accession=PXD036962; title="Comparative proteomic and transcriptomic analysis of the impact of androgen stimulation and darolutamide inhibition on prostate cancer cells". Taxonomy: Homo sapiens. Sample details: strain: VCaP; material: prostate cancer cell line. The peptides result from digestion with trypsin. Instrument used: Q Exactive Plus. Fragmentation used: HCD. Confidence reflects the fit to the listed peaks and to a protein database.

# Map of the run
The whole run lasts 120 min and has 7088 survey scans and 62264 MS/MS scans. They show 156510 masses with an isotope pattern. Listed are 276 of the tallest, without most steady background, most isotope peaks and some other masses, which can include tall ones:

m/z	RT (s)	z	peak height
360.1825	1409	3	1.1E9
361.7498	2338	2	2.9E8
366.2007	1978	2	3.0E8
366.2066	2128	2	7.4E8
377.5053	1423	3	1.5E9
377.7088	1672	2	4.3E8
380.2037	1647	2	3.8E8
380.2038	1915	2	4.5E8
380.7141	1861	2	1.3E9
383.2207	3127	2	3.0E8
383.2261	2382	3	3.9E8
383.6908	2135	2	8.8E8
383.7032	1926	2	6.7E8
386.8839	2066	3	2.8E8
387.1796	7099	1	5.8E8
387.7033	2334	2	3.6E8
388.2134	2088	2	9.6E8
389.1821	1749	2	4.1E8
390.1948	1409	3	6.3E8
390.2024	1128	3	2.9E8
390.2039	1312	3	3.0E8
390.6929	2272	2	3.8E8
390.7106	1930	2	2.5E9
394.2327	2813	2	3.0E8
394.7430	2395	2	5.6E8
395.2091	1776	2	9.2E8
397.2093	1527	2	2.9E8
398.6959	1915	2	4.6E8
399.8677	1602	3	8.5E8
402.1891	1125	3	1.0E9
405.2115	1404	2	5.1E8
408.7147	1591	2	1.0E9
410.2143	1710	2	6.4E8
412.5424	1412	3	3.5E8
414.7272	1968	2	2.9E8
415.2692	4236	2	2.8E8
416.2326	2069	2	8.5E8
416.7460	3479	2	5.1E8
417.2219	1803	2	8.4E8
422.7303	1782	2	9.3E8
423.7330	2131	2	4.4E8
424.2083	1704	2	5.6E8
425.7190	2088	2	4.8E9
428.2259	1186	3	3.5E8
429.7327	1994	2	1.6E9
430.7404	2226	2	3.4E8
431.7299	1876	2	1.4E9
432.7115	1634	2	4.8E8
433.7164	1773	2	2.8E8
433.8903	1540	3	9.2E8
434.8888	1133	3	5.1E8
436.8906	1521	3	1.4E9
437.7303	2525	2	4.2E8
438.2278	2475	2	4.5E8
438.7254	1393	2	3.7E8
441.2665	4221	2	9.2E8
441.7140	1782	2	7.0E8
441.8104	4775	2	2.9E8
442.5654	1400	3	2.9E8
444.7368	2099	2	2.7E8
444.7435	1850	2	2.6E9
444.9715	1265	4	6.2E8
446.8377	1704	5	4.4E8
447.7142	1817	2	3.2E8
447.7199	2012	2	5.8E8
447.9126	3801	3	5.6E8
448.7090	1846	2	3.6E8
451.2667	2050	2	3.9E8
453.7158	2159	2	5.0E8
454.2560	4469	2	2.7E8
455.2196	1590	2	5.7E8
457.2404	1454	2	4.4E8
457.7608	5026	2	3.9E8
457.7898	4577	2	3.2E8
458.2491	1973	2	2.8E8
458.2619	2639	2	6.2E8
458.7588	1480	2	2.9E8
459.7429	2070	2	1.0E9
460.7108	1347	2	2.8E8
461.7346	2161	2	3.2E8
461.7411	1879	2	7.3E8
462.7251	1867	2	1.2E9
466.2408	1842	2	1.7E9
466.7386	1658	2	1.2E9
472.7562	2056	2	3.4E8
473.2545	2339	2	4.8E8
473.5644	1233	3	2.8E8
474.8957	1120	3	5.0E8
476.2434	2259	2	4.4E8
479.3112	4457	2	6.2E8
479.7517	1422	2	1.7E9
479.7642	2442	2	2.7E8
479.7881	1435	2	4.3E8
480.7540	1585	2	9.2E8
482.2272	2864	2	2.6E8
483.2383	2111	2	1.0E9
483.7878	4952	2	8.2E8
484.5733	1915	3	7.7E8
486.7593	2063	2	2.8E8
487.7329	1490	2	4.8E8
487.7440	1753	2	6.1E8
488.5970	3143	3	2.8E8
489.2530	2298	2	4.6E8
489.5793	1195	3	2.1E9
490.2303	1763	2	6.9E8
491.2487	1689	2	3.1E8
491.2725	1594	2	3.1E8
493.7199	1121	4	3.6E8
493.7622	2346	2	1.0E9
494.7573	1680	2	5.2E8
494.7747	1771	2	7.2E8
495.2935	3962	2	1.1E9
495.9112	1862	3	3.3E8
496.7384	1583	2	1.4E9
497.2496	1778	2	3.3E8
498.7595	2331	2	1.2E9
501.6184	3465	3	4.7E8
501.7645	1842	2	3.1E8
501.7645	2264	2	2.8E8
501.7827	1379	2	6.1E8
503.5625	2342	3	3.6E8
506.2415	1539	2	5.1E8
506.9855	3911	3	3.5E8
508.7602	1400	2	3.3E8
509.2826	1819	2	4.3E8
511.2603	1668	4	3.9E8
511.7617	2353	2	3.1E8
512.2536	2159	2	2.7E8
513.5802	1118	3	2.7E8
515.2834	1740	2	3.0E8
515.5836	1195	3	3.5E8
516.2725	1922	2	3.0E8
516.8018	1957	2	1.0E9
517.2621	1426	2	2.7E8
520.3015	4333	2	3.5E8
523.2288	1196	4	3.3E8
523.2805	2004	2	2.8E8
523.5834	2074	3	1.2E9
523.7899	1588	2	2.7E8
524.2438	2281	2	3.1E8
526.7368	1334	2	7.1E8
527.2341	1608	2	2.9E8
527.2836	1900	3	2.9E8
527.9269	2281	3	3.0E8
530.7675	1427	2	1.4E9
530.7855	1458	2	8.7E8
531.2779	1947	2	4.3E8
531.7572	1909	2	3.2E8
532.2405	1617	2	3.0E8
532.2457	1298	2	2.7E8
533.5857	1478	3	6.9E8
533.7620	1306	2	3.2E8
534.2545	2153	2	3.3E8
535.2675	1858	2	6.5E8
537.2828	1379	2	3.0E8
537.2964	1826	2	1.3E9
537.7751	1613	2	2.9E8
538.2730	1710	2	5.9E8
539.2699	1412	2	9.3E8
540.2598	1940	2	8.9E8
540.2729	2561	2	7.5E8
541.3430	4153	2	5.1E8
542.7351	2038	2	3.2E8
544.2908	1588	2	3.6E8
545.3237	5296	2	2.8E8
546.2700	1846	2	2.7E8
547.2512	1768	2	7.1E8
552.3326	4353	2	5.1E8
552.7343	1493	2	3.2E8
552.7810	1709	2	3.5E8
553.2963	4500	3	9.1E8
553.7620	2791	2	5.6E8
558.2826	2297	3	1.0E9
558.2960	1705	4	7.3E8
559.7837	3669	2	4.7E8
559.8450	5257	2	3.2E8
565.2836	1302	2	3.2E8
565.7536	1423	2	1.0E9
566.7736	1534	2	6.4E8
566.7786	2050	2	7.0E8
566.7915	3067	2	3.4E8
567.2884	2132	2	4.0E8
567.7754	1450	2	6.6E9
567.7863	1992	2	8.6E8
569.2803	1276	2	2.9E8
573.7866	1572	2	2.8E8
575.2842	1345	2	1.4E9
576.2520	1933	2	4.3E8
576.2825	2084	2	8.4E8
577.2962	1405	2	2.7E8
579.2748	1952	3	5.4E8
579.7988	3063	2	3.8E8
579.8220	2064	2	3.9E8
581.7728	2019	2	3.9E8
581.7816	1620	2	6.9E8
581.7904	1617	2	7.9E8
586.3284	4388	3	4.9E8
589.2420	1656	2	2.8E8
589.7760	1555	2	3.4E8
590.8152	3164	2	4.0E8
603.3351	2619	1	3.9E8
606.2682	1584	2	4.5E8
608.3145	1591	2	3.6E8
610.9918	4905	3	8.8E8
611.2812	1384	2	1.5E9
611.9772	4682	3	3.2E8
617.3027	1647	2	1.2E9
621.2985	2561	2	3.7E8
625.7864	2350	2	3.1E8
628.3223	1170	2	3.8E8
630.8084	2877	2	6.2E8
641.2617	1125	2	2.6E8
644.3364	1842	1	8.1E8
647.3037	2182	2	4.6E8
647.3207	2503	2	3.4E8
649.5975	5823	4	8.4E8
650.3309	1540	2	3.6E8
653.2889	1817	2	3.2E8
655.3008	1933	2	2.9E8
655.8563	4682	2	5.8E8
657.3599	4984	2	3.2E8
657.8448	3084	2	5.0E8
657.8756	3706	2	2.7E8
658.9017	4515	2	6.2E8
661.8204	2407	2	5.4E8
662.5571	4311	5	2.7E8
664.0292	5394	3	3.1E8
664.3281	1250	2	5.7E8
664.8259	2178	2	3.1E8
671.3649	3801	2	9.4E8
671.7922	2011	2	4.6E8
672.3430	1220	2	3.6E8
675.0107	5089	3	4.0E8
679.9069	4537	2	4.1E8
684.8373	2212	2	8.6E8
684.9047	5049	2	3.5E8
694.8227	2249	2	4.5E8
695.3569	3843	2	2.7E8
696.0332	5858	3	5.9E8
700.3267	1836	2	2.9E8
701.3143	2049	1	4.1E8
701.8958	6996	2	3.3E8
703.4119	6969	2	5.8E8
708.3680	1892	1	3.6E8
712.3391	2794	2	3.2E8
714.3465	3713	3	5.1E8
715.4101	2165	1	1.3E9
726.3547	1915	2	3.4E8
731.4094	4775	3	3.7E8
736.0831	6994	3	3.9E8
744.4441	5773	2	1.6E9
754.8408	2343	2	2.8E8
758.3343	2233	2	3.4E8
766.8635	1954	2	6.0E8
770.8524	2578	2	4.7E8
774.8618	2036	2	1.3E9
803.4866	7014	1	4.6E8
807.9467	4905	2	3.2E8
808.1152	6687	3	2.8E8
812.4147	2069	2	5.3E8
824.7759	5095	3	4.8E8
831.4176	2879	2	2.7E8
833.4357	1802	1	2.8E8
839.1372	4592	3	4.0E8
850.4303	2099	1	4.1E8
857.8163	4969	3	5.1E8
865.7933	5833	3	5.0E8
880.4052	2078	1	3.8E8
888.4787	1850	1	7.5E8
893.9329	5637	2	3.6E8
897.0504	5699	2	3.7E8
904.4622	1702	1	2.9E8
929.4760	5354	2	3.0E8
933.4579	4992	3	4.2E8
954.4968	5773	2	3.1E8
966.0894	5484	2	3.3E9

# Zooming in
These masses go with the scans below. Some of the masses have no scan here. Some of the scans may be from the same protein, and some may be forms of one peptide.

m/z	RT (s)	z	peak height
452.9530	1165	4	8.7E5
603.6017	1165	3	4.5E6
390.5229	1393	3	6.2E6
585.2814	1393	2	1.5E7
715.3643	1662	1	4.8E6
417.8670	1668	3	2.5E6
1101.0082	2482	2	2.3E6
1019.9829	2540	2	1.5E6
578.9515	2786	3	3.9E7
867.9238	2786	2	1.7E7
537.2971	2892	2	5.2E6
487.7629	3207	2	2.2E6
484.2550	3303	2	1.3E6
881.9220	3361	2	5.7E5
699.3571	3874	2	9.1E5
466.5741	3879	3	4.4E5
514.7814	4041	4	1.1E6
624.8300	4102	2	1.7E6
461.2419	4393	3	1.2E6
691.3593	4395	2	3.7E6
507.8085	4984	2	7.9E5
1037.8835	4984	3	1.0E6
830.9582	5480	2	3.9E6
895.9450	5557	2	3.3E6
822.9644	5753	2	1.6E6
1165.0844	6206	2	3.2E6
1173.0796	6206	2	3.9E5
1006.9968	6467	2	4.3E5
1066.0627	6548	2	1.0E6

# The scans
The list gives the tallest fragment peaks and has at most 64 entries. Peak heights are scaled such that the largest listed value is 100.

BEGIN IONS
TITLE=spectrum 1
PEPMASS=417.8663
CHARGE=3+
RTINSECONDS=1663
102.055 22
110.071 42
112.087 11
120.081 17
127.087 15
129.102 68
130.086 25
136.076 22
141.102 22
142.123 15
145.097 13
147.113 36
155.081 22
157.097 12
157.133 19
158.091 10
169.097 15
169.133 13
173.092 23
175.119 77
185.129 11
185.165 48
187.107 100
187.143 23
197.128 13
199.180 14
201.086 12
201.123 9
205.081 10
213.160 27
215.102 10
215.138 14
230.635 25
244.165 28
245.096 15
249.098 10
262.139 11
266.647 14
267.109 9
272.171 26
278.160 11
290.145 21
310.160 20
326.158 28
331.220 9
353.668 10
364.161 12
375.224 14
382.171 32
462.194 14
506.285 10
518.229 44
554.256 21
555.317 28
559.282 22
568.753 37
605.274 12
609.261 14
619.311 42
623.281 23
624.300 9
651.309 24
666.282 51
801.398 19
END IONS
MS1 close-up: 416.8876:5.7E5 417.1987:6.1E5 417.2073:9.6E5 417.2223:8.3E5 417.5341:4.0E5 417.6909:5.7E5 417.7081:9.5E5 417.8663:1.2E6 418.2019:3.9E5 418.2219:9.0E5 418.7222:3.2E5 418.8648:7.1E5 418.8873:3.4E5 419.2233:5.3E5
Assignment: SPEHPVDDIDK
Posterior probability: 0.90
Protein: Bridge-like lipid transfer protein family member 2 (BLTP2, Q14667)
Peak annotations:
mz,ion
147.113,y1 +K
262.139,y2 +D
375.224,y3 +I
605.274,y5 +DD
801.398,y7 +PV
129.102,y1-H2O
130.086,y1-NH3
157.097,a2
102.055,E immonium
110.071,H immonium

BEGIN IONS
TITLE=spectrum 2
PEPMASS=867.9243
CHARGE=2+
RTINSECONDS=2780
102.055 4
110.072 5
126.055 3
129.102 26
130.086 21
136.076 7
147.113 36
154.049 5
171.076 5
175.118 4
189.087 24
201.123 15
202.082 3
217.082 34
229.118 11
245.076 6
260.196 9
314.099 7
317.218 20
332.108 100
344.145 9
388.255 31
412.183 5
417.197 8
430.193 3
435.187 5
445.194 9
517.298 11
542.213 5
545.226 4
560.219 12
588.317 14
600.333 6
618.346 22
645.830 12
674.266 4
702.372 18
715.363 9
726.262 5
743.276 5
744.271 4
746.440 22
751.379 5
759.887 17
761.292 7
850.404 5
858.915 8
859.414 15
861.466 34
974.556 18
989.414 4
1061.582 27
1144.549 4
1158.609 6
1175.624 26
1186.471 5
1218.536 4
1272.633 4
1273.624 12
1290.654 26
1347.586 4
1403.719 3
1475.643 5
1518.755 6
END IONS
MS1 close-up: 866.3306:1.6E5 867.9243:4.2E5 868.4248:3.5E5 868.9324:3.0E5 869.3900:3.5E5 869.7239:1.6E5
Assignment: SEDLDNSIDKTEAGIK
Posterior probability: 0.99
Protein: Structural maintenance of chromosomes protein 3 (SMC3, Q9UQE7)
Peak annotations:
mz,ion
147.113,y1 +K
260.196,y2 +I
317.218,y3 +G
388.255,y4 +A
517.298,y5 +E
618.346,y6 +T
746.440,y7 +K
861.466,y8 +D
974.556,y9 +I
1061.582,y10 +S
1175.624,y11 +N
588.317,y11++
1290.654,y12 +D
645.830,y12++
702.372,y13++ +L
1518.755,y14 +D
759.887,y14++
217.082,b2 +SE
332.108,b3 +D
445.194,b4 +L
560.219,b5 +D
674.266,b6 +N
761.292,b7 +S
989.414,b9 +ID
1218.536,b11 +KT
1347.586,b12 +E
1475.643,b14 +AG
129.102,y1-H2O
130.086,y1-NH3
600.333,y6-H2O
1158.609,y11-NH3
1272.633,y12-H2O
1273.624,y12-NH3
751.379,y14-NH3++
314.099,b3-H2O
542.213,b5-H2O
743.276,b7-H2O
744.271,b7-NH3
189.087,a2
417.197,a4
858.915,prec-H2O++
859.414,prec-NH3++
201.123,int. SI
202.082,int. NS
229.118,int. DL
245.076,int. ED
344.145,int. DLD
430.193,int. LDNS
102.055,E immonium

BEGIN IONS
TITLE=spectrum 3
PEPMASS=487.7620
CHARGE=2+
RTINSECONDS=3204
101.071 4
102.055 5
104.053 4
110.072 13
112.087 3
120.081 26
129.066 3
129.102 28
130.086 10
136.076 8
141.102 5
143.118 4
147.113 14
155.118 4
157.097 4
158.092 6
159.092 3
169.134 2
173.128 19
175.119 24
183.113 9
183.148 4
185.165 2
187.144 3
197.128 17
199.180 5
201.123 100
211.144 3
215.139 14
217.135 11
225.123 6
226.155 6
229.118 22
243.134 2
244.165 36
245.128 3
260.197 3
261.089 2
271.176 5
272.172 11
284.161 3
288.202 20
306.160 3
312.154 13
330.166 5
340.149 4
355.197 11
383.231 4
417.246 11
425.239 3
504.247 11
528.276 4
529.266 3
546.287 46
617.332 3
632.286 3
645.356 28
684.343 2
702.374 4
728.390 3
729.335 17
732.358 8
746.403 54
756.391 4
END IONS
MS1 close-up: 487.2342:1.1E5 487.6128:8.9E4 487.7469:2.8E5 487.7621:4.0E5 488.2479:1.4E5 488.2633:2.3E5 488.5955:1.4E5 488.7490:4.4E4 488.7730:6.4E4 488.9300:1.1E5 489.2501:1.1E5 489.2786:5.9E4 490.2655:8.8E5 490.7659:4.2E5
Assignment: DLTVEELR
Posterior probability: 0.99
Protein: Ubiquitin-conjugating enzyme E2 variant 3 (UEVLD, Q8IX04)
Peak annotations:
mz,ion
175.119,y1 +R
288.202,y2 +L
417.246,y3 +E
546.287,y4 +E
645.356,y5 +V
746.403,y6 +T
229.118,b2 +DL
330.166,b3 +T
158.092,y1-NH3
271.176,y2-NH3
528.276,y4-H2O
529.266,y4-NH3
728.390,y6-H2O
312.154,b3-H2O
201.123,a2
187.144,int. LT-CO
197.128,int. LT-H2O
215.139,int. LT
225.123,int. EL-H2O
243.134,int. EL
102.055,E immonium
112.087,R-NH3 immonium

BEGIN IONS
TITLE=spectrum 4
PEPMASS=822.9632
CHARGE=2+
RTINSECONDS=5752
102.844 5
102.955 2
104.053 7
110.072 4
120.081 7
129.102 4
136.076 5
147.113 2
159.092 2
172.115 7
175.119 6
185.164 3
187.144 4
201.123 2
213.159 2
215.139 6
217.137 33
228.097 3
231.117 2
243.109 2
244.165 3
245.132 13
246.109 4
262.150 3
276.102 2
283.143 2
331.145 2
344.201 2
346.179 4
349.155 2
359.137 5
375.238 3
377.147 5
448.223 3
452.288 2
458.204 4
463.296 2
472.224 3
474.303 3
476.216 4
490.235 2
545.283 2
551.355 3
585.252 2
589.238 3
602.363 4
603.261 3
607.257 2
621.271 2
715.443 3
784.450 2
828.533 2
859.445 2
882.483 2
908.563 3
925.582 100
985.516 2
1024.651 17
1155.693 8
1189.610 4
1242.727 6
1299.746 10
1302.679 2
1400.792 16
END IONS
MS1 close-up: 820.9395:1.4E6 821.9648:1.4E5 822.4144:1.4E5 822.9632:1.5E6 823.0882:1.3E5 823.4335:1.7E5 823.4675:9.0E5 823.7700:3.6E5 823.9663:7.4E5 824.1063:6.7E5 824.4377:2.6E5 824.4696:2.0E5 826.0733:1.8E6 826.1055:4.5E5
Assignment: MITGSMVPLLQVISR
Posterior probability: 0.99
Protein: Ubiquitin-protein ligase E3C (UBE3C, Q15386)
Peak annotations:
mz,ion
175.119,y1 +R
262.150,y2 +S
375.238,y3 +I
474.303,y4 +V
602.363,y5 +Q
715.443,y6 +L
828.533,y7 +L
925.582,y8 +P
463.296,y8++
1024.651,y9 +V
1155.693,y10 +M
1242.727,y11 +S
1299.746,y12 +G
1400.792,y13 +T
245.132,b2 +MI
346.179,b3 +T
490.235,b5 +GS
621.271,b6 +M
908.563,y8-NH3
472.224,b5-H2O
603.261,b6-H2O
217.137,a2
185.164,int. VI-CO
187.144,int. IT-CO
201.123,int. IS
213.159,int. VI
215.139,int. IT
228.097,int. TGS-H2O
231.117,int. MV
246.109,int. TGS
276.102,int. GSM
377.147,int. TGSM
452.288,int. PLLQ
551.355,int. PLLQV
104.053,M immonium
Probable co-eluting peptide: MIVLGFSNPINWVR, charge 2, m/z 823.45; its peaks: b3 344.201, y6 784.450, y8 985.516, y10 1189.610

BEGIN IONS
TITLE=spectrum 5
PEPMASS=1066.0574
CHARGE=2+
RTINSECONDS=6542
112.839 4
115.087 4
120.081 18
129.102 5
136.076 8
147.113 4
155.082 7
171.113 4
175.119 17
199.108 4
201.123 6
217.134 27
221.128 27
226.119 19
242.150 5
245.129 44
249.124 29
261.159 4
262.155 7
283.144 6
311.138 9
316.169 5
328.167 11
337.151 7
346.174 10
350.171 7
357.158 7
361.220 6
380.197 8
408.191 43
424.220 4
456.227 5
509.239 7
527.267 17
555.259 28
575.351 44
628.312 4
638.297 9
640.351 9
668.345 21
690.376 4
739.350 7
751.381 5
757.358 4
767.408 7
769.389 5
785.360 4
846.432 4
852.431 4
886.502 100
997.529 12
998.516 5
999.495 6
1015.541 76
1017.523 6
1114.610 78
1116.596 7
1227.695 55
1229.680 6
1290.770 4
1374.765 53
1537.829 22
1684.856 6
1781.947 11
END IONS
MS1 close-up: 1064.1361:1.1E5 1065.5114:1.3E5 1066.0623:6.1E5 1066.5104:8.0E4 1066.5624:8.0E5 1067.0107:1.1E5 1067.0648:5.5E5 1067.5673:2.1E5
Assignment: TFTPFYFLVEPVDTLSVR
Posterior probability: 0.99
Protein: Neogenin (NEO1, Q92859)
Peak annotations:
mz,ion
175.119,y1 +R
361.220,y3 +SV
575.351,y5 +TL
690.376,y6 +D
886.502,y8 +PV
1015.541,y9 +E
1114.610,y10 +V
1227.695,y11 +L
1374.765,y12 +F
1537.829,y13 +Y
1781.947,y15 +PF
249.124,b2 +TF
350.171,b3 +T
757.358,b6 +PFY
997.529,y9-H2O
998.516,y9-NH3
739.350,b6-H2O
999.495,b8-H2O
221.128,a2
171.113,int. TP-CO
199.108,int. TP
201.123,int. LS
217.134,int. PF-CO
245.129,int. PF
261.159,int. FL
283.144,int. FY-CO
311.138,int. FY
328.167,int. FTP-H2O
346.174,int. FTP
408.191,int. PFY
424.220,int. YFL
509.239,int. TPFY
555.259,int. PFYF
668.345,int. PFYFL
767.408,int. PFYFLV
120.081,F immonium
136.076,Y immonium

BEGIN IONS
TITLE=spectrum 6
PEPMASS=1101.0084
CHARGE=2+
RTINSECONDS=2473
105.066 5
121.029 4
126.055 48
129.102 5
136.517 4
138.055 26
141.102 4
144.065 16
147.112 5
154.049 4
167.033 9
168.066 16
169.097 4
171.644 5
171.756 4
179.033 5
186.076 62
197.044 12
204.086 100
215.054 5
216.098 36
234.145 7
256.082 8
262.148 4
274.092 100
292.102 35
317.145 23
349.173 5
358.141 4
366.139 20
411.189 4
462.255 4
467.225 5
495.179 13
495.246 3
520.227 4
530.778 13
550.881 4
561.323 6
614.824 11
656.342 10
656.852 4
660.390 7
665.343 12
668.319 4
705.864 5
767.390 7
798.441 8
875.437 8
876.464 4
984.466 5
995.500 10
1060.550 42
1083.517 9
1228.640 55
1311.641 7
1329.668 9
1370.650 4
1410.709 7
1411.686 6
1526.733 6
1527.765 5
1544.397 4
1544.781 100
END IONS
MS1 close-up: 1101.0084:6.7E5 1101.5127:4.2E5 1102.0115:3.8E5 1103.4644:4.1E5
Assignment: SQTPAPSSEVVLDSK and O-linked sugar of composition HexNAc1Hex1NeuAc1 (+656.228 Da), position not fixed by the fragments
Posterior probability: 0.90
Protein: Golgi membrane protein 1 (GOLM1, Q8NBJ4)
Peak annotations:
mz,ion
147.112,y1 +K
234.145,y2 +S
349.173,y3 +D
462.255,y4 +L
561.323,y5 +V
660.390,y6 +V
876.464,y8 +SE
1060.550,y10 +PS
530.778,y10++
1228.640,y12 +PA
614.824,y12++
665.343,y13++ +T
216.098,b2 +SQ
317.145,b3 +T
984.466,b10
1311.641,b13 +VLD
129.102,y1-H2O
656.342,y13-H2O++
467.225,b5-H2O
138.055,HexNAc fragment
144.065,HexNAc fragment
168.066,HexNAc-2H2O
186.076,HexNAc-H2O
204.086,HexNAc
274.092,NeuAc-H2O
292.102,NeuAc
366.139,HexHexNAc
1544.781,Y0
141.102,int. PA-CO
169.097,int. PA

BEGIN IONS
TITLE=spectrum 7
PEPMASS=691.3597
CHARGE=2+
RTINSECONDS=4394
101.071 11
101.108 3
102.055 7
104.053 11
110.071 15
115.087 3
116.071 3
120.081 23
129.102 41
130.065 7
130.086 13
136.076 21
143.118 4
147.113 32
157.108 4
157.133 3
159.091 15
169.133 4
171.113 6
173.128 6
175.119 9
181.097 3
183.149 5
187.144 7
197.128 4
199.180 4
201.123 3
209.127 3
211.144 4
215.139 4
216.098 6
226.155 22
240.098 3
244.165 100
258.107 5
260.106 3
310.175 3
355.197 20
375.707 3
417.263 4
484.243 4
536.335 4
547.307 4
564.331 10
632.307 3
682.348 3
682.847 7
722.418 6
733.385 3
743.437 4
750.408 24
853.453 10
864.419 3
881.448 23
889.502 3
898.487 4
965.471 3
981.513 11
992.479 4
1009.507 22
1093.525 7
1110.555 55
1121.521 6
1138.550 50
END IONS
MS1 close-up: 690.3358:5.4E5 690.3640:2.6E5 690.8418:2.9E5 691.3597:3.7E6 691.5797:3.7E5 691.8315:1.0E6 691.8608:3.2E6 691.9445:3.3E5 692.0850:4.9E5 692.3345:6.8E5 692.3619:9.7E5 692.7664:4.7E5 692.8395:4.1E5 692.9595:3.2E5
Assignment: RLFFWMQEPK
Posterior probability: 0.99
Protein: Proteasomal ubiquitin receptor ADRM1 (ADRM1, Q16186)
Peak annotations:
mz,ion
147.113,y1 +K
244.165,y2 +P
632.307,y5 +MQE
417.263,b3 +RLF
564.331,b4 +F
750.408,b5 +W
375.707,b5++
881.448,b6 +M
1009.507,b7 +Q
1138.550,b8 +E
129.102,y1-H2O
130.086,y1-NH3
226.155,y2-H2O
355.197,y3-H2O
484.243,y4-NH3
547.307,b4-NH3
733.385,b5-NH3
864.419,b6-NH3
992.479,b7-NH3
1121.521,b8-NH3
536.335,a4
722.418,a5
853.453,a6
981.513,a7
1110.555,a8
682.348,prec-H2O++
682.847,prec-NH3++
240.098,int. QE-H2O
258.107,int. QE
260.106,int. MQ
101.071,Q immonium
101.108,K immonium
102.055,E immonium
104.053,M immonium
120.081,F immonium
159.091,W immonium

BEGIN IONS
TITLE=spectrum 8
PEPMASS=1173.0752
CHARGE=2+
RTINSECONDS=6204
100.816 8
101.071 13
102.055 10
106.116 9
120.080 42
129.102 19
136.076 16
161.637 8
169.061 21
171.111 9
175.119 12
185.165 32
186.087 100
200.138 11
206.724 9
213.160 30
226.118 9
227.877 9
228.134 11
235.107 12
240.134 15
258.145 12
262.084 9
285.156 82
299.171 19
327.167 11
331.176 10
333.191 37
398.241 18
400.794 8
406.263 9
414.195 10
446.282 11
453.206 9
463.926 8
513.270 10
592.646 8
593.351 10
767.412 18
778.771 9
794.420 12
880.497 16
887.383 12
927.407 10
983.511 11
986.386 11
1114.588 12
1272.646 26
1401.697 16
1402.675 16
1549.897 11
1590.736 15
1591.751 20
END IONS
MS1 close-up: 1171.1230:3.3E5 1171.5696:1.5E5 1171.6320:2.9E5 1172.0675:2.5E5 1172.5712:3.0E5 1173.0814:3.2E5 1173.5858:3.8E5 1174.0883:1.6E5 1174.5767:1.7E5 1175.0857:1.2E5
Assignment: GQVIDANM(+15.99)VEGTAYLSSFLWK
Posterior probability: 0.99
Protein: Alpha-methylacyl-CoA racemase (AMACR, Q9UHK6)
Peak annotations:
mz,ion
333.191,y2 +WK
446.282,y3 +L
593.351,y4 +F
767.412,y6 +SS
880.497,y7 +L
1114.588,y9 +AY
1272.646,y11 +GT
1401.697,y12 +E
186.087,b2 +GQ
285.156,b3 +V
398.241,b4 +I
513.270,b5 +D
129.102,y1-H2O
169.061,b2-NH3
927.407,b9-NH3
185.165,int. VI-CO
200.138,int. QV-CO
213.160,int. VI
228.134,int. QV
235.107,int. AY
262.084,int. NM(+15.99)
101.071,Q immonium
102.055,E immonium
120.080,F immonium
136.076,Y immonium

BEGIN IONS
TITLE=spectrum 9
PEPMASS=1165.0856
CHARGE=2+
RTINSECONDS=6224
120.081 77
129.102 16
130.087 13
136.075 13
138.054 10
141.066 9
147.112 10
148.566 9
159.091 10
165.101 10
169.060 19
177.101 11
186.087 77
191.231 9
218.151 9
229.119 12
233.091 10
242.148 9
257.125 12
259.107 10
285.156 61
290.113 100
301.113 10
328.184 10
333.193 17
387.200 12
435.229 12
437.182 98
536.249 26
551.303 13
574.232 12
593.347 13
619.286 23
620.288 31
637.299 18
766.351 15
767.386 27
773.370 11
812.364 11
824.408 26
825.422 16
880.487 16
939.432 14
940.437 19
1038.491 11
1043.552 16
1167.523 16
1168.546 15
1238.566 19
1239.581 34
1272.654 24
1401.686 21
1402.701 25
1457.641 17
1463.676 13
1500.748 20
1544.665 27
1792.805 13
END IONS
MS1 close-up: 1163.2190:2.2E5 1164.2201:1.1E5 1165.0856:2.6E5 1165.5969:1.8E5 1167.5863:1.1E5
Relative to scan 8, the neutral mass is about 15.98 Da lighter. The peaks in common include that scan's b2, b3, y2, y4, y7, y11 and y12.
Assignment: GQVIDANMVEGTAYLSSFLWK
Posterior probability: 0.99
Protein: Alpha-methylacyl-CoA racemase (AMACR, Q9UHK6)
Peak annotations:
mz,ion
147.112,y1 +K
333.193,y2 +W
593.347,y4 +FL
880.487,y7 +LSS
1043.552,y8 +Y
1272.654,y11 +GTA
1401.686,y12 +E
1500.748,y13 +V
186.087,b2 +GQ
285.156,b3 +V
129.102,y1-H2O
130.087,y1-NH3
169.060,b2-NH3
812.364,b8-NH3
301.113,int. DAN
328.184,int. VID
120.081,F immonium
136.075,Y immonium
159.091,W immonium
1402.701,y12 isotope

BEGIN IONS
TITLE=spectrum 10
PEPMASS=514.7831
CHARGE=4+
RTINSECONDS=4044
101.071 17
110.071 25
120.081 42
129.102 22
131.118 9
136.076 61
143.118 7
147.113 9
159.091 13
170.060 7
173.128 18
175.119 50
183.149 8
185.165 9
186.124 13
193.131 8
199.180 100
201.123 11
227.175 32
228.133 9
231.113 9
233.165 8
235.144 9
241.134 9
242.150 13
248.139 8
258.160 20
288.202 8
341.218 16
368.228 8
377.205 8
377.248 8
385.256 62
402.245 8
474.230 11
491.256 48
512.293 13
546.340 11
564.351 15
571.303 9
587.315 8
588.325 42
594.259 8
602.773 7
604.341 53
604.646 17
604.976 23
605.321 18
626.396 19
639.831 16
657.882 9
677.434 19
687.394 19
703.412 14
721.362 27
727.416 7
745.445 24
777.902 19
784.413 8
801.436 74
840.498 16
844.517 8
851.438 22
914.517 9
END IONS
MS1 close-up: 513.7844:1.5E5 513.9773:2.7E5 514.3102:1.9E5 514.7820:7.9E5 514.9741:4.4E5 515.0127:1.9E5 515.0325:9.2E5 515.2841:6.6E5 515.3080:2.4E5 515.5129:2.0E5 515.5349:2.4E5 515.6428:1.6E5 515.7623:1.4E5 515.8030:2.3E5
Assignment: LLQFLYHRDEDQLPLR
Posterior probability: 0.99
Protein: Bridge-like lipid transfer protein family member 2 (BLTP2, Q14667)
Peak annotations:
mz,ion
175.119,y1 +R
288.202,y2 +L
385.256,y3 +P
193.131,y3++
626.396,y5 +QL
571.303,y9++
639.831,y10++ +H
721.362,y11++ +Y
777.902,y12++ +L
851.438,y13++ +F
227.175,b2 +LL
368.228,y3-NH3
199.180,a2
242.150,int. LQ
101.071,Q immonium
110.071,H immonium
120.081,F immonium
136.076,Y immonium
Probable co-eluting peptide: LLNVWQVR, charge 2, m/z 514.31; its peaks: b3 341.218, y3 402.245, y4 588.325, y5 687.394, y6 801.436, y7 914.517

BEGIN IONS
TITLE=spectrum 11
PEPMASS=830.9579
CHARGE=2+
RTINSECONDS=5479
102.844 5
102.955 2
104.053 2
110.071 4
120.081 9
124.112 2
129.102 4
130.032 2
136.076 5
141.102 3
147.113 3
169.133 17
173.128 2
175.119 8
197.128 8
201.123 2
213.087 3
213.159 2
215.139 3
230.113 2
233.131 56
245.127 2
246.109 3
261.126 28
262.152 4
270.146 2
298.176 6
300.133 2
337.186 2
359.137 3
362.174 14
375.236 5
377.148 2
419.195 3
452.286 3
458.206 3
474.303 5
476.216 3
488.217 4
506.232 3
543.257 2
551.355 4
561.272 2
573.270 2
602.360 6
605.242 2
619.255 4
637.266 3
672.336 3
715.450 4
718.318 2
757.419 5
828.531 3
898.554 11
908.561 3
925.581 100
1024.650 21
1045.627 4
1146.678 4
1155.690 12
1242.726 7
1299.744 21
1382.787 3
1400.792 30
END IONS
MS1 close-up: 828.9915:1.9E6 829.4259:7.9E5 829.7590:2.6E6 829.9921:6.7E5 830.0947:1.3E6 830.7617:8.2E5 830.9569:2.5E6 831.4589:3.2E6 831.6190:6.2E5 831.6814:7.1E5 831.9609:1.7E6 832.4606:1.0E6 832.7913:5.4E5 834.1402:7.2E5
Against scan 4, the neutral mass is about 15.99 Da heavier. Shared peaks include that scan's y6, y7, y8, y9, y10, y11, y12 and y13. Shifted by that mass: scan 4's b2 to 261.126, b3 to 362.174, b5 to 506.232, b6 to 637.266.
Assignment: M(+15.99)ITGSMVPLLQVISR
Posterior probability: 0.99
Protein: Ubiquitin-protein ligase E3C (UBE3C, Q15386)
Peak annotations:
mz,ion
175.119,y1 +R
262.152,y2 +S
375.236,y3 +I
474.303,y4 +V
602.360,y5 +Q
715.450,y6 +L
828.531,y7 +L
925.581,y8 +P
1024.650,y9 +V
1155.690,y10 +M
1242.726,y11 +S
1299.744,y12 +G
1400.792,y13 +T
261.126,b2 +M(+15.99)I
362.174,b3 +T
419.195,b4 +G
506.232,b5 +S
637.266,b6 +M
245.127,y2-NH3
908.561,y8-NH3
1382.787,y13-H2O
197.128,b2-CH4SO
298.176,b3-CH4SO
488.217,b5-H2O
573.270,b6-CH4SO
619.255,b6-H2O
672.336,b7-CH4SO
718.318,b7-H2O
233.131,a2
173.128,int. IS-CO
201.123,int. IS
213.159,int. VI
215.139,int. IT
246.109,int. TGS
377.148,int. TGSM
452.286,int. PLLQ
551.355,int. PLLQV
104.053,M immonium

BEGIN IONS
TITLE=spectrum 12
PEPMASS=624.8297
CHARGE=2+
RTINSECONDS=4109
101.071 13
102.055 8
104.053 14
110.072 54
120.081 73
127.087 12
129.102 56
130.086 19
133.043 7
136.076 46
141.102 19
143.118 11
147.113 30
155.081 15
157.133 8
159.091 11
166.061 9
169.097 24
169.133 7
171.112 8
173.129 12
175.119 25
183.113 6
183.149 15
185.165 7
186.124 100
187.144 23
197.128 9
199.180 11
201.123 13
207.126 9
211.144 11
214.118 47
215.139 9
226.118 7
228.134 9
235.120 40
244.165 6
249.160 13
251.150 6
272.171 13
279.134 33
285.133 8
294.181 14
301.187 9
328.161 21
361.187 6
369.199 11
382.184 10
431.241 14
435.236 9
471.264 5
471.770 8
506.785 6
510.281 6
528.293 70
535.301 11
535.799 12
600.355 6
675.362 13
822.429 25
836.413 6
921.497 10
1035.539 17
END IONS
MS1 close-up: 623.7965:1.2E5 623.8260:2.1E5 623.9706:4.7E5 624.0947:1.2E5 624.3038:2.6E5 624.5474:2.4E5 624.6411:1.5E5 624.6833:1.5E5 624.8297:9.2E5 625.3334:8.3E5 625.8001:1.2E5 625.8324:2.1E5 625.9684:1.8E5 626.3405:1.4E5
Assignment: NVNVFFPHFK
Posterior probability: 0.99
Protein: Ubiquitin-conjugating enzyme E2 variant 3 (UEVLD, Q8IX04)
Peak annotations:
mz,ion
147.113,y1 +K
294.181,y2 +F
431.241,y3 +H
528.293,y4 +P
675.362,y5 +F
822.429,y6 +F
921.497,y7 +V
1035.539,y8 +N
214.118,b2 +NV
328.161,b3 +N
129.102,y1-H2O
130.086,y1-NH3
510.281,y4-H2O
186.124,a2
207.126,int. PH-CO
235.120,int. PH
285.133,int. HF
361.187,int. NVF
110.072,H immonium
120.081,F immonium

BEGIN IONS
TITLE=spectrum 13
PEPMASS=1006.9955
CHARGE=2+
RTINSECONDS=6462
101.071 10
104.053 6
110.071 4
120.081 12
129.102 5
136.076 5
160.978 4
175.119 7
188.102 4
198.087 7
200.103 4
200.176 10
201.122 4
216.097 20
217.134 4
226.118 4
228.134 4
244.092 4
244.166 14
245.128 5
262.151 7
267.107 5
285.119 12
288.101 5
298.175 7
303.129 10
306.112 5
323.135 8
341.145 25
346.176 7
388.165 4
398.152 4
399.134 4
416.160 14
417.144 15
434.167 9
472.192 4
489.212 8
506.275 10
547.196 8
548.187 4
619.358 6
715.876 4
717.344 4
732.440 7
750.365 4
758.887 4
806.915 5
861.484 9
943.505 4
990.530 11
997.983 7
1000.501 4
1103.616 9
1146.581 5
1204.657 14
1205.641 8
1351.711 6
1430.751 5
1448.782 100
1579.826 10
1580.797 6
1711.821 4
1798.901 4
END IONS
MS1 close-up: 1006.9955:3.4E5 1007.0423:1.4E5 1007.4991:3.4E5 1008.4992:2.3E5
Assignment: QSSMMPFTLEELIMLSR
Posterior probability: 0.99
Protein: Ubiquitin-protein ligase E3C (UBE3C, Q15386)
Peak annotations:
mz,ion
175.119,y1 +R
262.151,y2 +S
506.275,y4 +ML
619.358,y5 +I
732.440,y6 +L
861.484,y7 +E
990.530,y8 +E
1103.616,y9 +L
1204.657,y10 +T
1351.711,y11 +F
1448.782,y12 +P
1579.826,y13 +M
216.097,b2 +QS
303.129,b3 +S
434.167,b4 +M
245.128,y2-NH3
1430.751,y12-H2O
198.087,b2-H2O
285.119,b3-H2O
416.160,b4-H2O
417.144,b4-NH3
547.196,b5-H2O
548.187,b5-NH3
101.071,a1
188.102,a2
997.983,prec-H2O++
201.122,int. LS
288.101,int. SSM-H2O
306.112,int. SSM
346.176,int. PFT
717.344,int. PFTLEE
104.053,M immonium
120.081,F immonium

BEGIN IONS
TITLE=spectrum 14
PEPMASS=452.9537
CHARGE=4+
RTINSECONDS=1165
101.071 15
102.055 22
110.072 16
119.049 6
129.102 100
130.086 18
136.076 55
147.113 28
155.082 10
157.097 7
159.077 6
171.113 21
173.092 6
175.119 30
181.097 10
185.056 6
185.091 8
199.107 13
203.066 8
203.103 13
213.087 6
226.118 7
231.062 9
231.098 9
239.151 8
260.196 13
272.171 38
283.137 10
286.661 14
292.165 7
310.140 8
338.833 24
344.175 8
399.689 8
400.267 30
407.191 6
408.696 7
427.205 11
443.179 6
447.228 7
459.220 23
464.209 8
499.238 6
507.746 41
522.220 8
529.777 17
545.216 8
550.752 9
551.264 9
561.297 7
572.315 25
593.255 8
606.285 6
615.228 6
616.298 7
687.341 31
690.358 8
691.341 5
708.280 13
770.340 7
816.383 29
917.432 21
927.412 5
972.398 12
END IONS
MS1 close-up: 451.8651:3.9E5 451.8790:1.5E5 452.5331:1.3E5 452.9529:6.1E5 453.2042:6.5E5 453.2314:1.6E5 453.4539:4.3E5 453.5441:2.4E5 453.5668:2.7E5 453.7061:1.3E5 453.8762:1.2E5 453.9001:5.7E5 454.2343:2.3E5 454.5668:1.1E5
Assignment: YKDDADSPTEDGDKPR
Posterior probability: 0.98
Protein: E3 ubiquitin-protein ligase MGRN1 (MGRN1, O60291)
Peak annotations:
mz,ion
175.119,y1 +R
272.171,y2 +P
400.267,y3 +K
572.315,y5 +GD
286.661,y5++
687.341,y6 +D
344.175,y6++
816.383,y7 +E
408.696,y7++
917.432,y8 +T
459.220,y8++
507.746,y9++ +P
338.833,y9+++
551.264,y10++ +S
292.165,b2 +YK
407.191,b3 +D
522.220,b4 +D
593.255,b5 +A
708.280,b6 +D
399.689,y7-H2O++
499.238,y9-NH3++
157.097,int. SP-CO
171.113,int. PT-CO
181.097,int. PT-H2O
185.056,int. DS-H2O
185.091,int. SP
199.107,int. PT
203.066,int. DS
203.103,int. TE-CO
213.087,int. TE-H2O
231.062,int. DD
231.098,int. TE
443.179,int. PTED
615.228,int. PTEDGD
102.055,E immonium
136.076,Y immonium

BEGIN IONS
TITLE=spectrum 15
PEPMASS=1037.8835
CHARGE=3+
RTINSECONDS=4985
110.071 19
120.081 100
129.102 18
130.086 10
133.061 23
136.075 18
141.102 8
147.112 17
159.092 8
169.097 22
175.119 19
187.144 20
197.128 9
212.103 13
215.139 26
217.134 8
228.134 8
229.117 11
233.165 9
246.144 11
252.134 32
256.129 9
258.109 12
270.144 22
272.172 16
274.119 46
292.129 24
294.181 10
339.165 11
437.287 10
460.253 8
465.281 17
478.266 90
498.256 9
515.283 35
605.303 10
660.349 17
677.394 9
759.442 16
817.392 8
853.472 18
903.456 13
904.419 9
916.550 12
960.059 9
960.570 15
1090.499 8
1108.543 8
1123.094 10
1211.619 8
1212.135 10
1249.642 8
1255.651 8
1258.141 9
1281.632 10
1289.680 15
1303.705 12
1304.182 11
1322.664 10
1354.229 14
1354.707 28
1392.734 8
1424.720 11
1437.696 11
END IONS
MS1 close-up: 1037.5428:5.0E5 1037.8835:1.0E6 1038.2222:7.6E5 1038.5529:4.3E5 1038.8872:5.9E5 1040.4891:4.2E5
Assignment: GSFITSEEQDVSPRPAPLLLNTPAIPSFK
Posterior probability: 0.90
Protein: Alpha-methylacyl-CoA racemase (AMACR, Q9UHK6)
Peak annotations:
mz,ion
147.112,y1 +K
294.181,y2 +F
478.266,y4 +PS
759.442,y7 +PAI
916.550,y17++
960.059,y18++ +S
1303.705,y24++
1354.229,y25++ +T
292.129,b3 +GSF
129.102,y1-H2O
130.086,y1-NH3
460.253,y4-H2O
274.119,b3-H2O
252.134,int. TPA-H2O
270.144,int. TPA
120.081,F immonium

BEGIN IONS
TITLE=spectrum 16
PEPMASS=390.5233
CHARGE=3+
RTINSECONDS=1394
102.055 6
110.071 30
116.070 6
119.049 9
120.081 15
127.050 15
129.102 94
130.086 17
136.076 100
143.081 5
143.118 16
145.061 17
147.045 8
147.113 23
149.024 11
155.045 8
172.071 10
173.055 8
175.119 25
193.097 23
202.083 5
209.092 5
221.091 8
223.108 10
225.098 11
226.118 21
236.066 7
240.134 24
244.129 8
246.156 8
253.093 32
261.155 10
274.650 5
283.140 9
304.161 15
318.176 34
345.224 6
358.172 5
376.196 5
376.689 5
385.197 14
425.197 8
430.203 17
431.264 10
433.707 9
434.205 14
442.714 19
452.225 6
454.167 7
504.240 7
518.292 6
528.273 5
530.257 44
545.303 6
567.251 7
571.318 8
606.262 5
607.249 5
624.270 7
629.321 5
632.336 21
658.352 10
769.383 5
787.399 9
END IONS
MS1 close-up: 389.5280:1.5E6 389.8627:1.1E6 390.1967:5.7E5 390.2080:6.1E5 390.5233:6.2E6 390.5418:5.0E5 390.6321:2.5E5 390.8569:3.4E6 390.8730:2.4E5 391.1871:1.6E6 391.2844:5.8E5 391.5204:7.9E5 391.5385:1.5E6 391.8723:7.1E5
Assignment: DGIDHSNIGNK
Posterior probability: 0.99
Protein: RNA-binding protein 5 (RBM5, P52756)
Peak annotations:
mz,ion
147.113,y1 +K
261.155,y2 +N
318.176,y3 +G
431.264,y4 +I
545.303,y5 +N
632.336,y6 +S
385.197,y7++ +H
442.714,y8++ +D
173.055,b2 +DG
129.102,y1-H2O
130.086,y1-NH3
244.129,y2-NH3
528.273,y5-NH3
376.196,y7-H2O++
376.689,y7-NH3++
433.707,y8-H2O++
434.205,y8-NH3++
155.045,b2-H2O
607.249,b6-H2O
145.061,a2
452.225,int. HSNI
454.167,int. DHSN
110.071,H immonium

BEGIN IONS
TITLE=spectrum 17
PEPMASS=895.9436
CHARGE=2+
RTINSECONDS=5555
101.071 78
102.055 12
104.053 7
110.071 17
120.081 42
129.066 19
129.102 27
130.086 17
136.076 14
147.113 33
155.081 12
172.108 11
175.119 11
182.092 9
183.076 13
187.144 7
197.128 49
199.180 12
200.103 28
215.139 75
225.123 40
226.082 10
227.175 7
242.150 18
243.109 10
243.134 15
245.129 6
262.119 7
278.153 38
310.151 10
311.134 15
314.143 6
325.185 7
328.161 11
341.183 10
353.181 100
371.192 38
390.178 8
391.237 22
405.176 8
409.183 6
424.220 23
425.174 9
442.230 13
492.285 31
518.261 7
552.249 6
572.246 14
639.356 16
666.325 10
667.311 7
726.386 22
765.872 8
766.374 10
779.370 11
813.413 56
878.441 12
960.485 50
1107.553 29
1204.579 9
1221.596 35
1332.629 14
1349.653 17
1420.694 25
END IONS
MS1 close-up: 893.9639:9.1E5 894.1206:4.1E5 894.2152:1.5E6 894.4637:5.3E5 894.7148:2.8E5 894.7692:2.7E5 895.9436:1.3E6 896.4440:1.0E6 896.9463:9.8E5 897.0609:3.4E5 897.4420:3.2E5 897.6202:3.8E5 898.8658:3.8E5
Assignment: EIQAQNFFSSFTLMK
Posterior probability: 0.99
Protein: N-acetyl-D-glucosamine kinase (NAGK, Q9UJ70)
Peak annotations:
mz,ion
147.113,y1 +K
278.153,y2 +M
391.237,y3 +L
492.285,y4 +T
639.356,y5 +F
726.386,y6 +S
813.413,y7 +S
960.485,y8 +F
1107.553,y9 +F
1221.596,y10 +N
1349.653,y11 +Q
1420.694,y12 +A
243.134,b2 +EI
371.192,b3 +Q
442.230,b4 +A
129.102,y1-H2O
130.086,y1-NH3
1204.579,y10-NH3
1332.629,y11-NH3
765.872,y13-H2O++
225.123,b2-H2O
353.181,b3-H2O
424.220,b4-H2O
666.325,b6-H2O
102.055,a1
215.139,a2
172.108,int. QA-CO
200.103,int. QA
242.150,int. IQ
243.109,int. QN
245.129,int. LM
262.119,int. NF
314.143,int. AQN
328.161,int. QAQ
390.178,int. QNF
409.183,int. NFF
101.071,Q immonium
104.053,M immonium
120.081,F immonium
766.374,y13-H2O++ isotope

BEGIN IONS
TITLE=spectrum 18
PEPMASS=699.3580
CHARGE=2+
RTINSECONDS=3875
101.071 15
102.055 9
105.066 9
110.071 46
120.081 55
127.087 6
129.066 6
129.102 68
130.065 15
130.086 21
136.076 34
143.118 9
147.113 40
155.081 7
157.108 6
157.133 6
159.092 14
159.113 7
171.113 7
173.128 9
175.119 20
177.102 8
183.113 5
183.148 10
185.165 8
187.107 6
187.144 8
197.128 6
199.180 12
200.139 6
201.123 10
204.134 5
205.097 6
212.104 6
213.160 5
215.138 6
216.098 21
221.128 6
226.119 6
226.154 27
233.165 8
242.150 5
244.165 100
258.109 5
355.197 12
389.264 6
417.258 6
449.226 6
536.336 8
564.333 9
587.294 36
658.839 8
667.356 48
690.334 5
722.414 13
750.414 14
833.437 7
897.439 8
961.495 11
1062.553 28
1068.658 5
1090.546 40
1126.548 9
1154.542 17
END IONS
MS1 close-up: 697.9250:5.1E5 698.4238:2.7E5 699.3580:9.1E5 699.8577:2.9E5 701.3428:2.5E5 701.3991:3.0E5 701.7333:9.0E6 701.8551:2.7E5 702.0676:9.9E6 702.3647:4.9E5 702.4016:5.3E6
Compared with scan 7, this peptide measures about 16.00 Da heavier. Recurring here: scan 7's b3, b4, b5, y1 and y2. Shifted by that mass: that scan's b6 to 897.439, b8 to 1154.542.
Assignment: RLFFWM(+15.99)QEPK
Posterior probability: 0.99
Protein: Proteasomal ubiquitin receptor ADRM1 (ADRM1, Q16186)
Peak annotations:
mz,ion
147.113,y1 +K
244.165,y2 +P
417.258,b3 +RLF
564.333,b4 +F
750.414,b5 +W
897.439,b6 +M(+15.99)
449.226,b6++
1154.542,b8 +QE
129.102,y1-H2O
130.086,y1-NH3
226.154,y2-H2O
355.197,y3-H2O
1090.546,b8-CH4SO
389.264,a3
536.336,a4
722.414,a5
1126.548,a8
667.356,prec-CH4SO++
101.071,Q immonium
102.055,E immonium
120.081,F immonium
159.092,W immonium

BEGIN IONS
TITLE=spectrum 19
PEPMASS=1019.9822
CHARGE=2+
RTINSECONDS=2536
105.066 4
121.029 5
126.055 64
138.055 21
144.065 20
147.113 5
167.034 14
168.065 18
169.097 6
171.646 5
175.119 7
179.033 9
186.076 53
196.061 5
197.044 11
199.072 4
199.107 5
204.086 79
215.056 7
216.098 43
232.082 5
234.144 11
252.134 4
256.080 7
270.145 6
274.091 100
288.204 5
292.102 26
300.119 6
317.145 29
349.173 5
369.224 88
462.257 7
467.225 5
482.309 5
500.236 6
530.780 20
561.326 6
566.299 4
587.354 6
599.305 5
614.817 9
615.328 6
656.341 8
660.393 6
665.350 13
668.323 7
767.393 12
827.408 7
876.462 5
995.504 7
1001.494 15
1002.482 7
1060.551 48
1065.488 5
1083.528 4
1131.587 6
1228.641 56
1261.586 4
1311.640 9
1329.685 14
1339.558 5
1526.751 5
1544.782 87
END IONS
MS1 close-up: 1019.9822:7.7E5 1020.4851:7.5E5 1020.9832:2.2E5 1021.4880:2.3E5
Assignment: SQTPAPSSEVVLDSK plus O-linked sugar of composition HexNAc1NeuAc1 (+494.175 Da), site not determined
Posterior probability: 0.90
Protein: Golgi membrane protein 1 (GOLM1, Q8NBJ4)
Peak annotations:
mz,ion
147.113,y1 +K
234.144,y2 +S
349.173,y3 +D
462.257,y4 +L
561.326,y5 +V
660.393,y6 +V
876.462,y8 +SE
1060.551,y10 +PS
530.780,y10++
1131.587,y11 +A
566.299,y11++
1228.641,y12 +P
614.817,y12++
1329.685,y13 +T
665.350,y13++
216.098,b2 +SQ
317.145,b3 +T
1083.528,b11
1311.640,b13 +LD
656.341,y13-H2O++
199.072,b2-NH3
300.119,b3-NH3
467.225,b5-H2O
138.055,HexNAc fragment
144.065,HexNAc fragment
168.065,HexNAc-2H2O
186.076,HexNAc-H2O
204.086,HexNAc
274.091,NeuAc-H2O
292.102,NeuAc
1544.782,Y0
169.097,int. PA
199.107,int. TP
252.134,int. TPA-H2O
270.145,int. TPA
500.236,int. PSSEV
599.305,int. PSSEVV

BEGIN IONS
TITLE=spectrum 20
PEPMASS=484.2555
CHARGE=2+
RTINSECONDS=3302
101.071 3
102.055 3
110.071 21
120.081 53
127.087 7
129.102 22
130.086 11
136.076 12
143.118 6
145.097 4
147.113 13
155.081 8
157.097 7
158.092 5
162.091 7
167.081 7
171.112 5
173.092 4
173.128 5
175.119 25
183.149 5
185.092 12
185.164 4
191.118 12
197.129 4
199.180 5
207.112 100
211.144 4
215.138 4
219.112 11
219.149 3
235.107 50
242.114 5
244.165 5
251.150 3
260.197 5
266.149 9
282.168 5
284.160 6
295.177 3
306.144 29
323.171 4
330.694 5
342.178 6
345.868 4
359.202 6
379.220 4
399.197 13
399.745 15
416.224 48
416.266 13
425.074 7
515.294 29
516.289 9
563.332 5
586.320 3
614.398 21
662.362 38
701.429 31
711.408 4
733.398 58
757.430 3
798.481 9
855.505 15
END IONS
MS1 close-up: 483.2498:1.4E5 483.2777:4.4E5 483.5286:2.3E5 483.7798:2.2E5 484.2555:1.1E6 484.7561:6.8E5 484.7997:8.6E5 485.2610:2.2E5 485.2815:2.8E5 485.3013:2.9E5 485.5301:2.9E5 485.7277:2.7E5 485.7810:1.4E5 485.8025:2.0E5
Assignment: SFAFVGPSR
Posterior probability: 0.99
Protein: NADH dehydrogenase [ubiquinone] 1 alpha subcomplex subunit 9, mitochondrial (NDUFA9, Q16795)
Peak annotations:
mz,ion
175.119,y1 +R
359.202,y3 +PS
416.224,y4 +G
515.294,y5 +V
662.362,y6 +F
733.398,y7 +A
235.107,b2 +SF
306.144,b3 +A
158.092,y1-NH3
342.178,y3-NH3
399.197,y4-NH3
323.171,y6-NH3++
207.112,a2
127.087,int. GP-CO
129.102,int. VG-CO
155.081,int. GP
157.097,int. VG
167.081,int. PS-H2O
185.092,int. PS
191.118,int. FA-CO
219.112,int. FA
242.114,int. GPS
120.081,F immonium

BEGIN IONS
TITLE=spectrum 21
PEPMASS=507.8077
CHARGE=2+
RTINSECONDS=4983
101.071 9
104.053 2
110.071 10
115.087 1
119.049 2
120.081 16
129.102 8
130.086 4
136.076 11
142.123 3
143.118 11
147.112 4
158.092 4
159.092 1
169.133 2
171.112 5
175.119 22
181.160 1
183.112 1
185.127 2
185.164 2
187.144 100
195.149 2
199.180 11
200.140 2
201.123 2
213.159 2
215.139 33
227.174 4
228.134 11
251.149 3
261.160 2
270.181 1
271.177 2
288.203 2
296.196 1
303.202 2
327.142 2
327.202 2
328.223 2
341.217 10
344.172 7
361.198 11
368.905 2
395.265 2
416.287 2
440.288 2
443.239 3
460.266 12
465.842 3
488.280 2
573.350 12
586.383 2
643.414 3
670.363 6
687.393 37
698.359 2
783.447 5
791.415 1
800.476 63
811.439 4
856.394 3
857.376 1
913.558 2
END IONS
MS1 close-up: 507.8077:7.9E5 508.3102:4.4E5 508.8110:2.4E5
Assignment: TLLNLVWR
Posterior probability: 0.99
Protein: Ubiquitin-protein ligase E3C (UBE3C, Q15386)
Peak annotations:
mz,ion
175.119,y1 +R
361.198,y2 +W
460.266,y3 +V
573.350,y4 +L
687.393,y5 +N
800.476,y6 +L
913.558,y7 +L
215.139,b2 +TL
328.223,b3 +L
158.092,y1-NH3
344.172,y2-NH3
443.239,y3-NH3
670.363,y5-NH3
783.447,y6-NH3
187.144,a2
185.164,int. LV-CO
199.180,int. LL-CO
200.140,int. LN-CO
213.159,int. LV
227.174,int. LL
228.134,int. LN
327.202,int. NLV
341.217,int. LLN
440.288,int. LNLV
159.092,W immonium

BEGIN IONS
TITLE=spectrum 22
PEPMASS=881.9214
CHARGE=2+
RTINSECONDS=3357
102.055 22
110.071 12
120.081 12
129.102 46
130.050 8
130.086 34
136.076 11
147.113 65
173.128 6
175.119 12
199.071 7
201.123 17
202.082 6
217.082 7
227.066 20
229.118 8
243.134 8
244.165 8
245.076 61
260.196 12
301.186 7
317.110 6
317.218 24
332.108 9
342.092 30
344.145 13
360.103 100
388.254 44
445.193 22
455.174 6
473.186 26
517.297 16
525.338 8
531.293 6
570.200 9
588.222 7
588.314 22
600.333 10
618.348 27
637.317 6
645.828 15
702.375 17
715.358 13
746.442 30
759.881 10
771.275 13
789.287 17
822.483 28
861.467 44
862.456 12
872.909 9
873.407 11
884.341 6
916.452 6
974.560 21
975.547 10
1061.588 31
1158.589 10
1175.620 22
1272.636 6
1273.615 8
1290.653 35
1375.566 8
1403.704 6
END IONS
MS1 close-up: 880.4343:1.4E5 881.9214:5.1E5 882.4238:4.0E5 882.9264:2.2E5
Against scan 2, this peptide measures about 27.99 Da heavier. Recurring here: that scan's y9, y10, y11, y11++, y12, y12++, y13++ and y14++. Shifted by that mass: scan 2's b2 to 245.076, b3 to 360.103, b4 to 473.186, b7 to 789.287.
Assignment: (+27.99)-SEDLDNSIDKTEAGIK
Posterior probability: 0.80
Protein: Structural maintenance of chromosomes protein 3 (SMC3, Q9UQE7), if the peptide is right
Peak annotations:
mz,ion
147.113,y1 +K
260.196,y2 +I
317.218,y3 +G
388.254,y4 +A
517.297,y5 +E
618.348,y6 +T
746.442,y7 +K
861.467,y8 +D
974.560,y9 +I
1061.588,y10 +S
531.293,y10++
1175.620,y11 +N
588.314,y11++
1290.653,y12 +D
645.828,y12++
702.375,y13++ +L
759.881,y14++ +D
245.076,b2 +(+27.99)-SE
360.103,b3 +D
473.186,b4 +L
789.287,b7 +DNS
129.102,y1-H2O
130.086,y1-NH3
600.333,y6-H2O
1158.589,y11-NH3
1272.636,y12-H2O
1273.615,y12-NH3
637.317,y12-NH3++
227.066,b2-H2O
342.092,b3-H2O
455.174,b4-H2O
570.200,b5-H2O
771.275,b7-H2O
217.082,a2
332.108,a3
445.193,a4
872.909,prec-H2O++
873.407,prec-NH3++
173.128,int. SI-CO
201.123,int. SI
202.082,int. NS
229.118,int. DL
317.110,int. DNS
344.145,int. DLD
102.055,E immonium

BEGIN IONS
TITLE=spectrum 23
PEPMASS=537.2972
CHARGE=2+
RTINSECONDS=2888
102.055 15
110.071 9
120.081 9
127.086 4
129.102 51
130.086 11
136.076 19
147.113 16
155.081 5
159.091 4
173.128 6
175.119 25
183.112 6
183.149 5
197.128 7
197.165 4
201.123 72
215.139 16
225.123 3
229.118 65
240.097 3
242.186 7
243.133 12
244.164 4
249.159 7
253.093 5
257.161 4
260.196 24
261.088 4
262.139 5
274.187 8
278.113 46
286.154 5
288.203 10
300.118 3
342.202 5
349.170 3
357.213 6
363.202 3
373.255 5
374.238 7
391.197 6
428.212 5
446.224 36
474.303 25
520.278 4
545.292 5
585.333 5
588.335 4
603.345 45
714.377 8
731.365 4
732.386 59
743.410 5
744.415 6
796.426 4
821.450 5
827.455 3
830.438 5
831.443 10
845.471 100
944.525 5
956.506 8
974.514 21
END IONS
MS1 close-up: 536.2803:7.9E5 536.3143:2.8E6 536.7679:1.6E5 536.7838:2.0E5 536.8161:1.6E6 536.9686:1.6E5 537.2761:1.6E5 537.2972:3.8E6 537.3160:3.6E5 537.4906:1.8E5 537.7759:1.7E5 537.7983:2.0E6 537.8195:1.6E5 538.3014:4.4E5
Assignment: VELEETVVR
Posterior probability: 0.99
Protein: Voltage-gated chloride channel TMC4 (TMC4, Q7Z404)
Peak annotations:
mz,ion
175.119,y1 +R
274.187,y2 +V
373.255,y3 +V
474.303,y4 +T
603.345,y5 +E
732.386,y6 +E
845.471,y7 +L
974.514,y8 +E
229.118,b2 +VE
342.202,b3 +L
257.161,y2-NH3
585.333,y5-H2O
714.377,y6-H2O
827.455,y7-H2O
956.506,y8-H2O
201.123,a2
215.139,int. EL-CO
225.123,int. EL-H2O
243.133,int. EL
102.055,E immonium

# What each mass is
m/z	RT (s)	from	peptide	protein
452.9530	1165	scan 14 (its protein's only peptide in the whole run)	YKDDADSPTEDGDKPR	MGRN1 (rests on one peptide)
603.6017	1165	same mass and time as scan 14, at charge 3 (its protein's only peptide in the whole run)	YKDDADSPTEDGDKPR	MGRN1 (rests on one peptide)
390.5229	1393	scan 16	DGIDHSNIGNK	RBM5
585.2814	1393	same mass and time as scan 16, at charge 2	DGIDHSNIGNK	RBM5
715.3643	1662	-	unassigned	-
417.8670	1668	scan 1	SPEHPVDDIDK	BLTP2
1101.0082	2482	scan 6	SQTPAPSSEVVLDSK with O-linked sugar of composition HexNAc1Hex1NeuAc1 (+656.228 Da); the site is not settled	GOLM1
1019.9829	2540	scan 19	SQTPAPSSEVVLDSK, carrying O-linked sugar of composition HexNAc1NeuAc1 (+494.175 Da) at an undetermined site	GOLM1
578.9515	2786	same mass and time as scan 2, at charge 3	SEDLDNSIDKTEAGIK	SMC3
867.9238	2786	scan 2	SEDLDNSIDKTEAGIK	SMC3
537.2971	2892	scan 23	VELEETVVR	TMC4
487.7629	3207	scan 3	DLTVEELR	UEVLD
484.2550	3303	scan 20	SFAFVGPSR	NDUFA9
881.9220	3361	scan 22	(+27.99)-SEDLDNSIDKTEAGIK (uncertain)	SMC3, if the peptide is right
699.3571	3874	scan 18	RLFFWM(+15.99)QEPK	ADRM1
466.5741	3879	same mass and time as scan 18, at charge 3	RLFFWM(+15.99)QEPK	ADRM1
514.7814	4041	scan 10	LLQFLYHRDEDQLPLR	BLTP2
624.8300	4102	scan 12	NVNVFFPHFK	UEVLD
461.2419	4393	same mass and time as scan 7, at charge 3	RLFFWMQEPK	ADRM1
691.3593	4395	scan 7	RLFFWMQEPK	ADRM1
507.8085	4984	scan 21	TLLNLVWR	UBE3C
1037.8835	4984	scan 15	GSFITSEEQDVSPRPAPLLLNTPAIPSFK	AMACR
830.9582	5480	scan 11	M(+15.99)ITGSMVPLLQVISR	UBE3C
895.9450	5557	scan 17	EIQAQNFFSSFTLMK	NAGK
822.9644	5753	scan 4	MITGSMVPLLQVISR	UBE3C
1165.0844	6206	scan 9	GQVIDANMVEGTAYLSSFLWK	AMACR
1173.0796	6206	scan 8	GQVIDANM(+15.99)VEGTAYLSSFLWK	AMACR
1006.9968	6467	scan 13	QSSMMPFTLEELIMLSR	UBE3C
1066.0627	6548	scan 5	TFTPFYFLVEPVDTLSVR	NEO1

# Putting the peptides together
- Scans 1 and 10: 2 peptides of Bridge-like lipid transfer protein family member 2 (BLTP2, Q14667). These scans cover residues 305-320 and 2094-2104 of its 2235 residues.
- Scans 3 and 12: 2 peptides of Ubiquitin-conjugating enzyme E2 variant 3 (UEVLD, Q8IX04). These scans cover residues 19-36 of its 471 residues.
- Scans 4, 11, 13 and 21: 3 peptides of Ubiquitin-protein ligase E3C (UBE3C, Q15386). These scans cover residues 407-414, 470-484 and 531-547 of its 1083 residues.
- Scans 8, 9 and 15: 2 peptides of Alpha-methylacyl-CoA racemase (AMACR, Q9UHK6). These scans cover residues 177-197 and 313-341 of its 382 residues.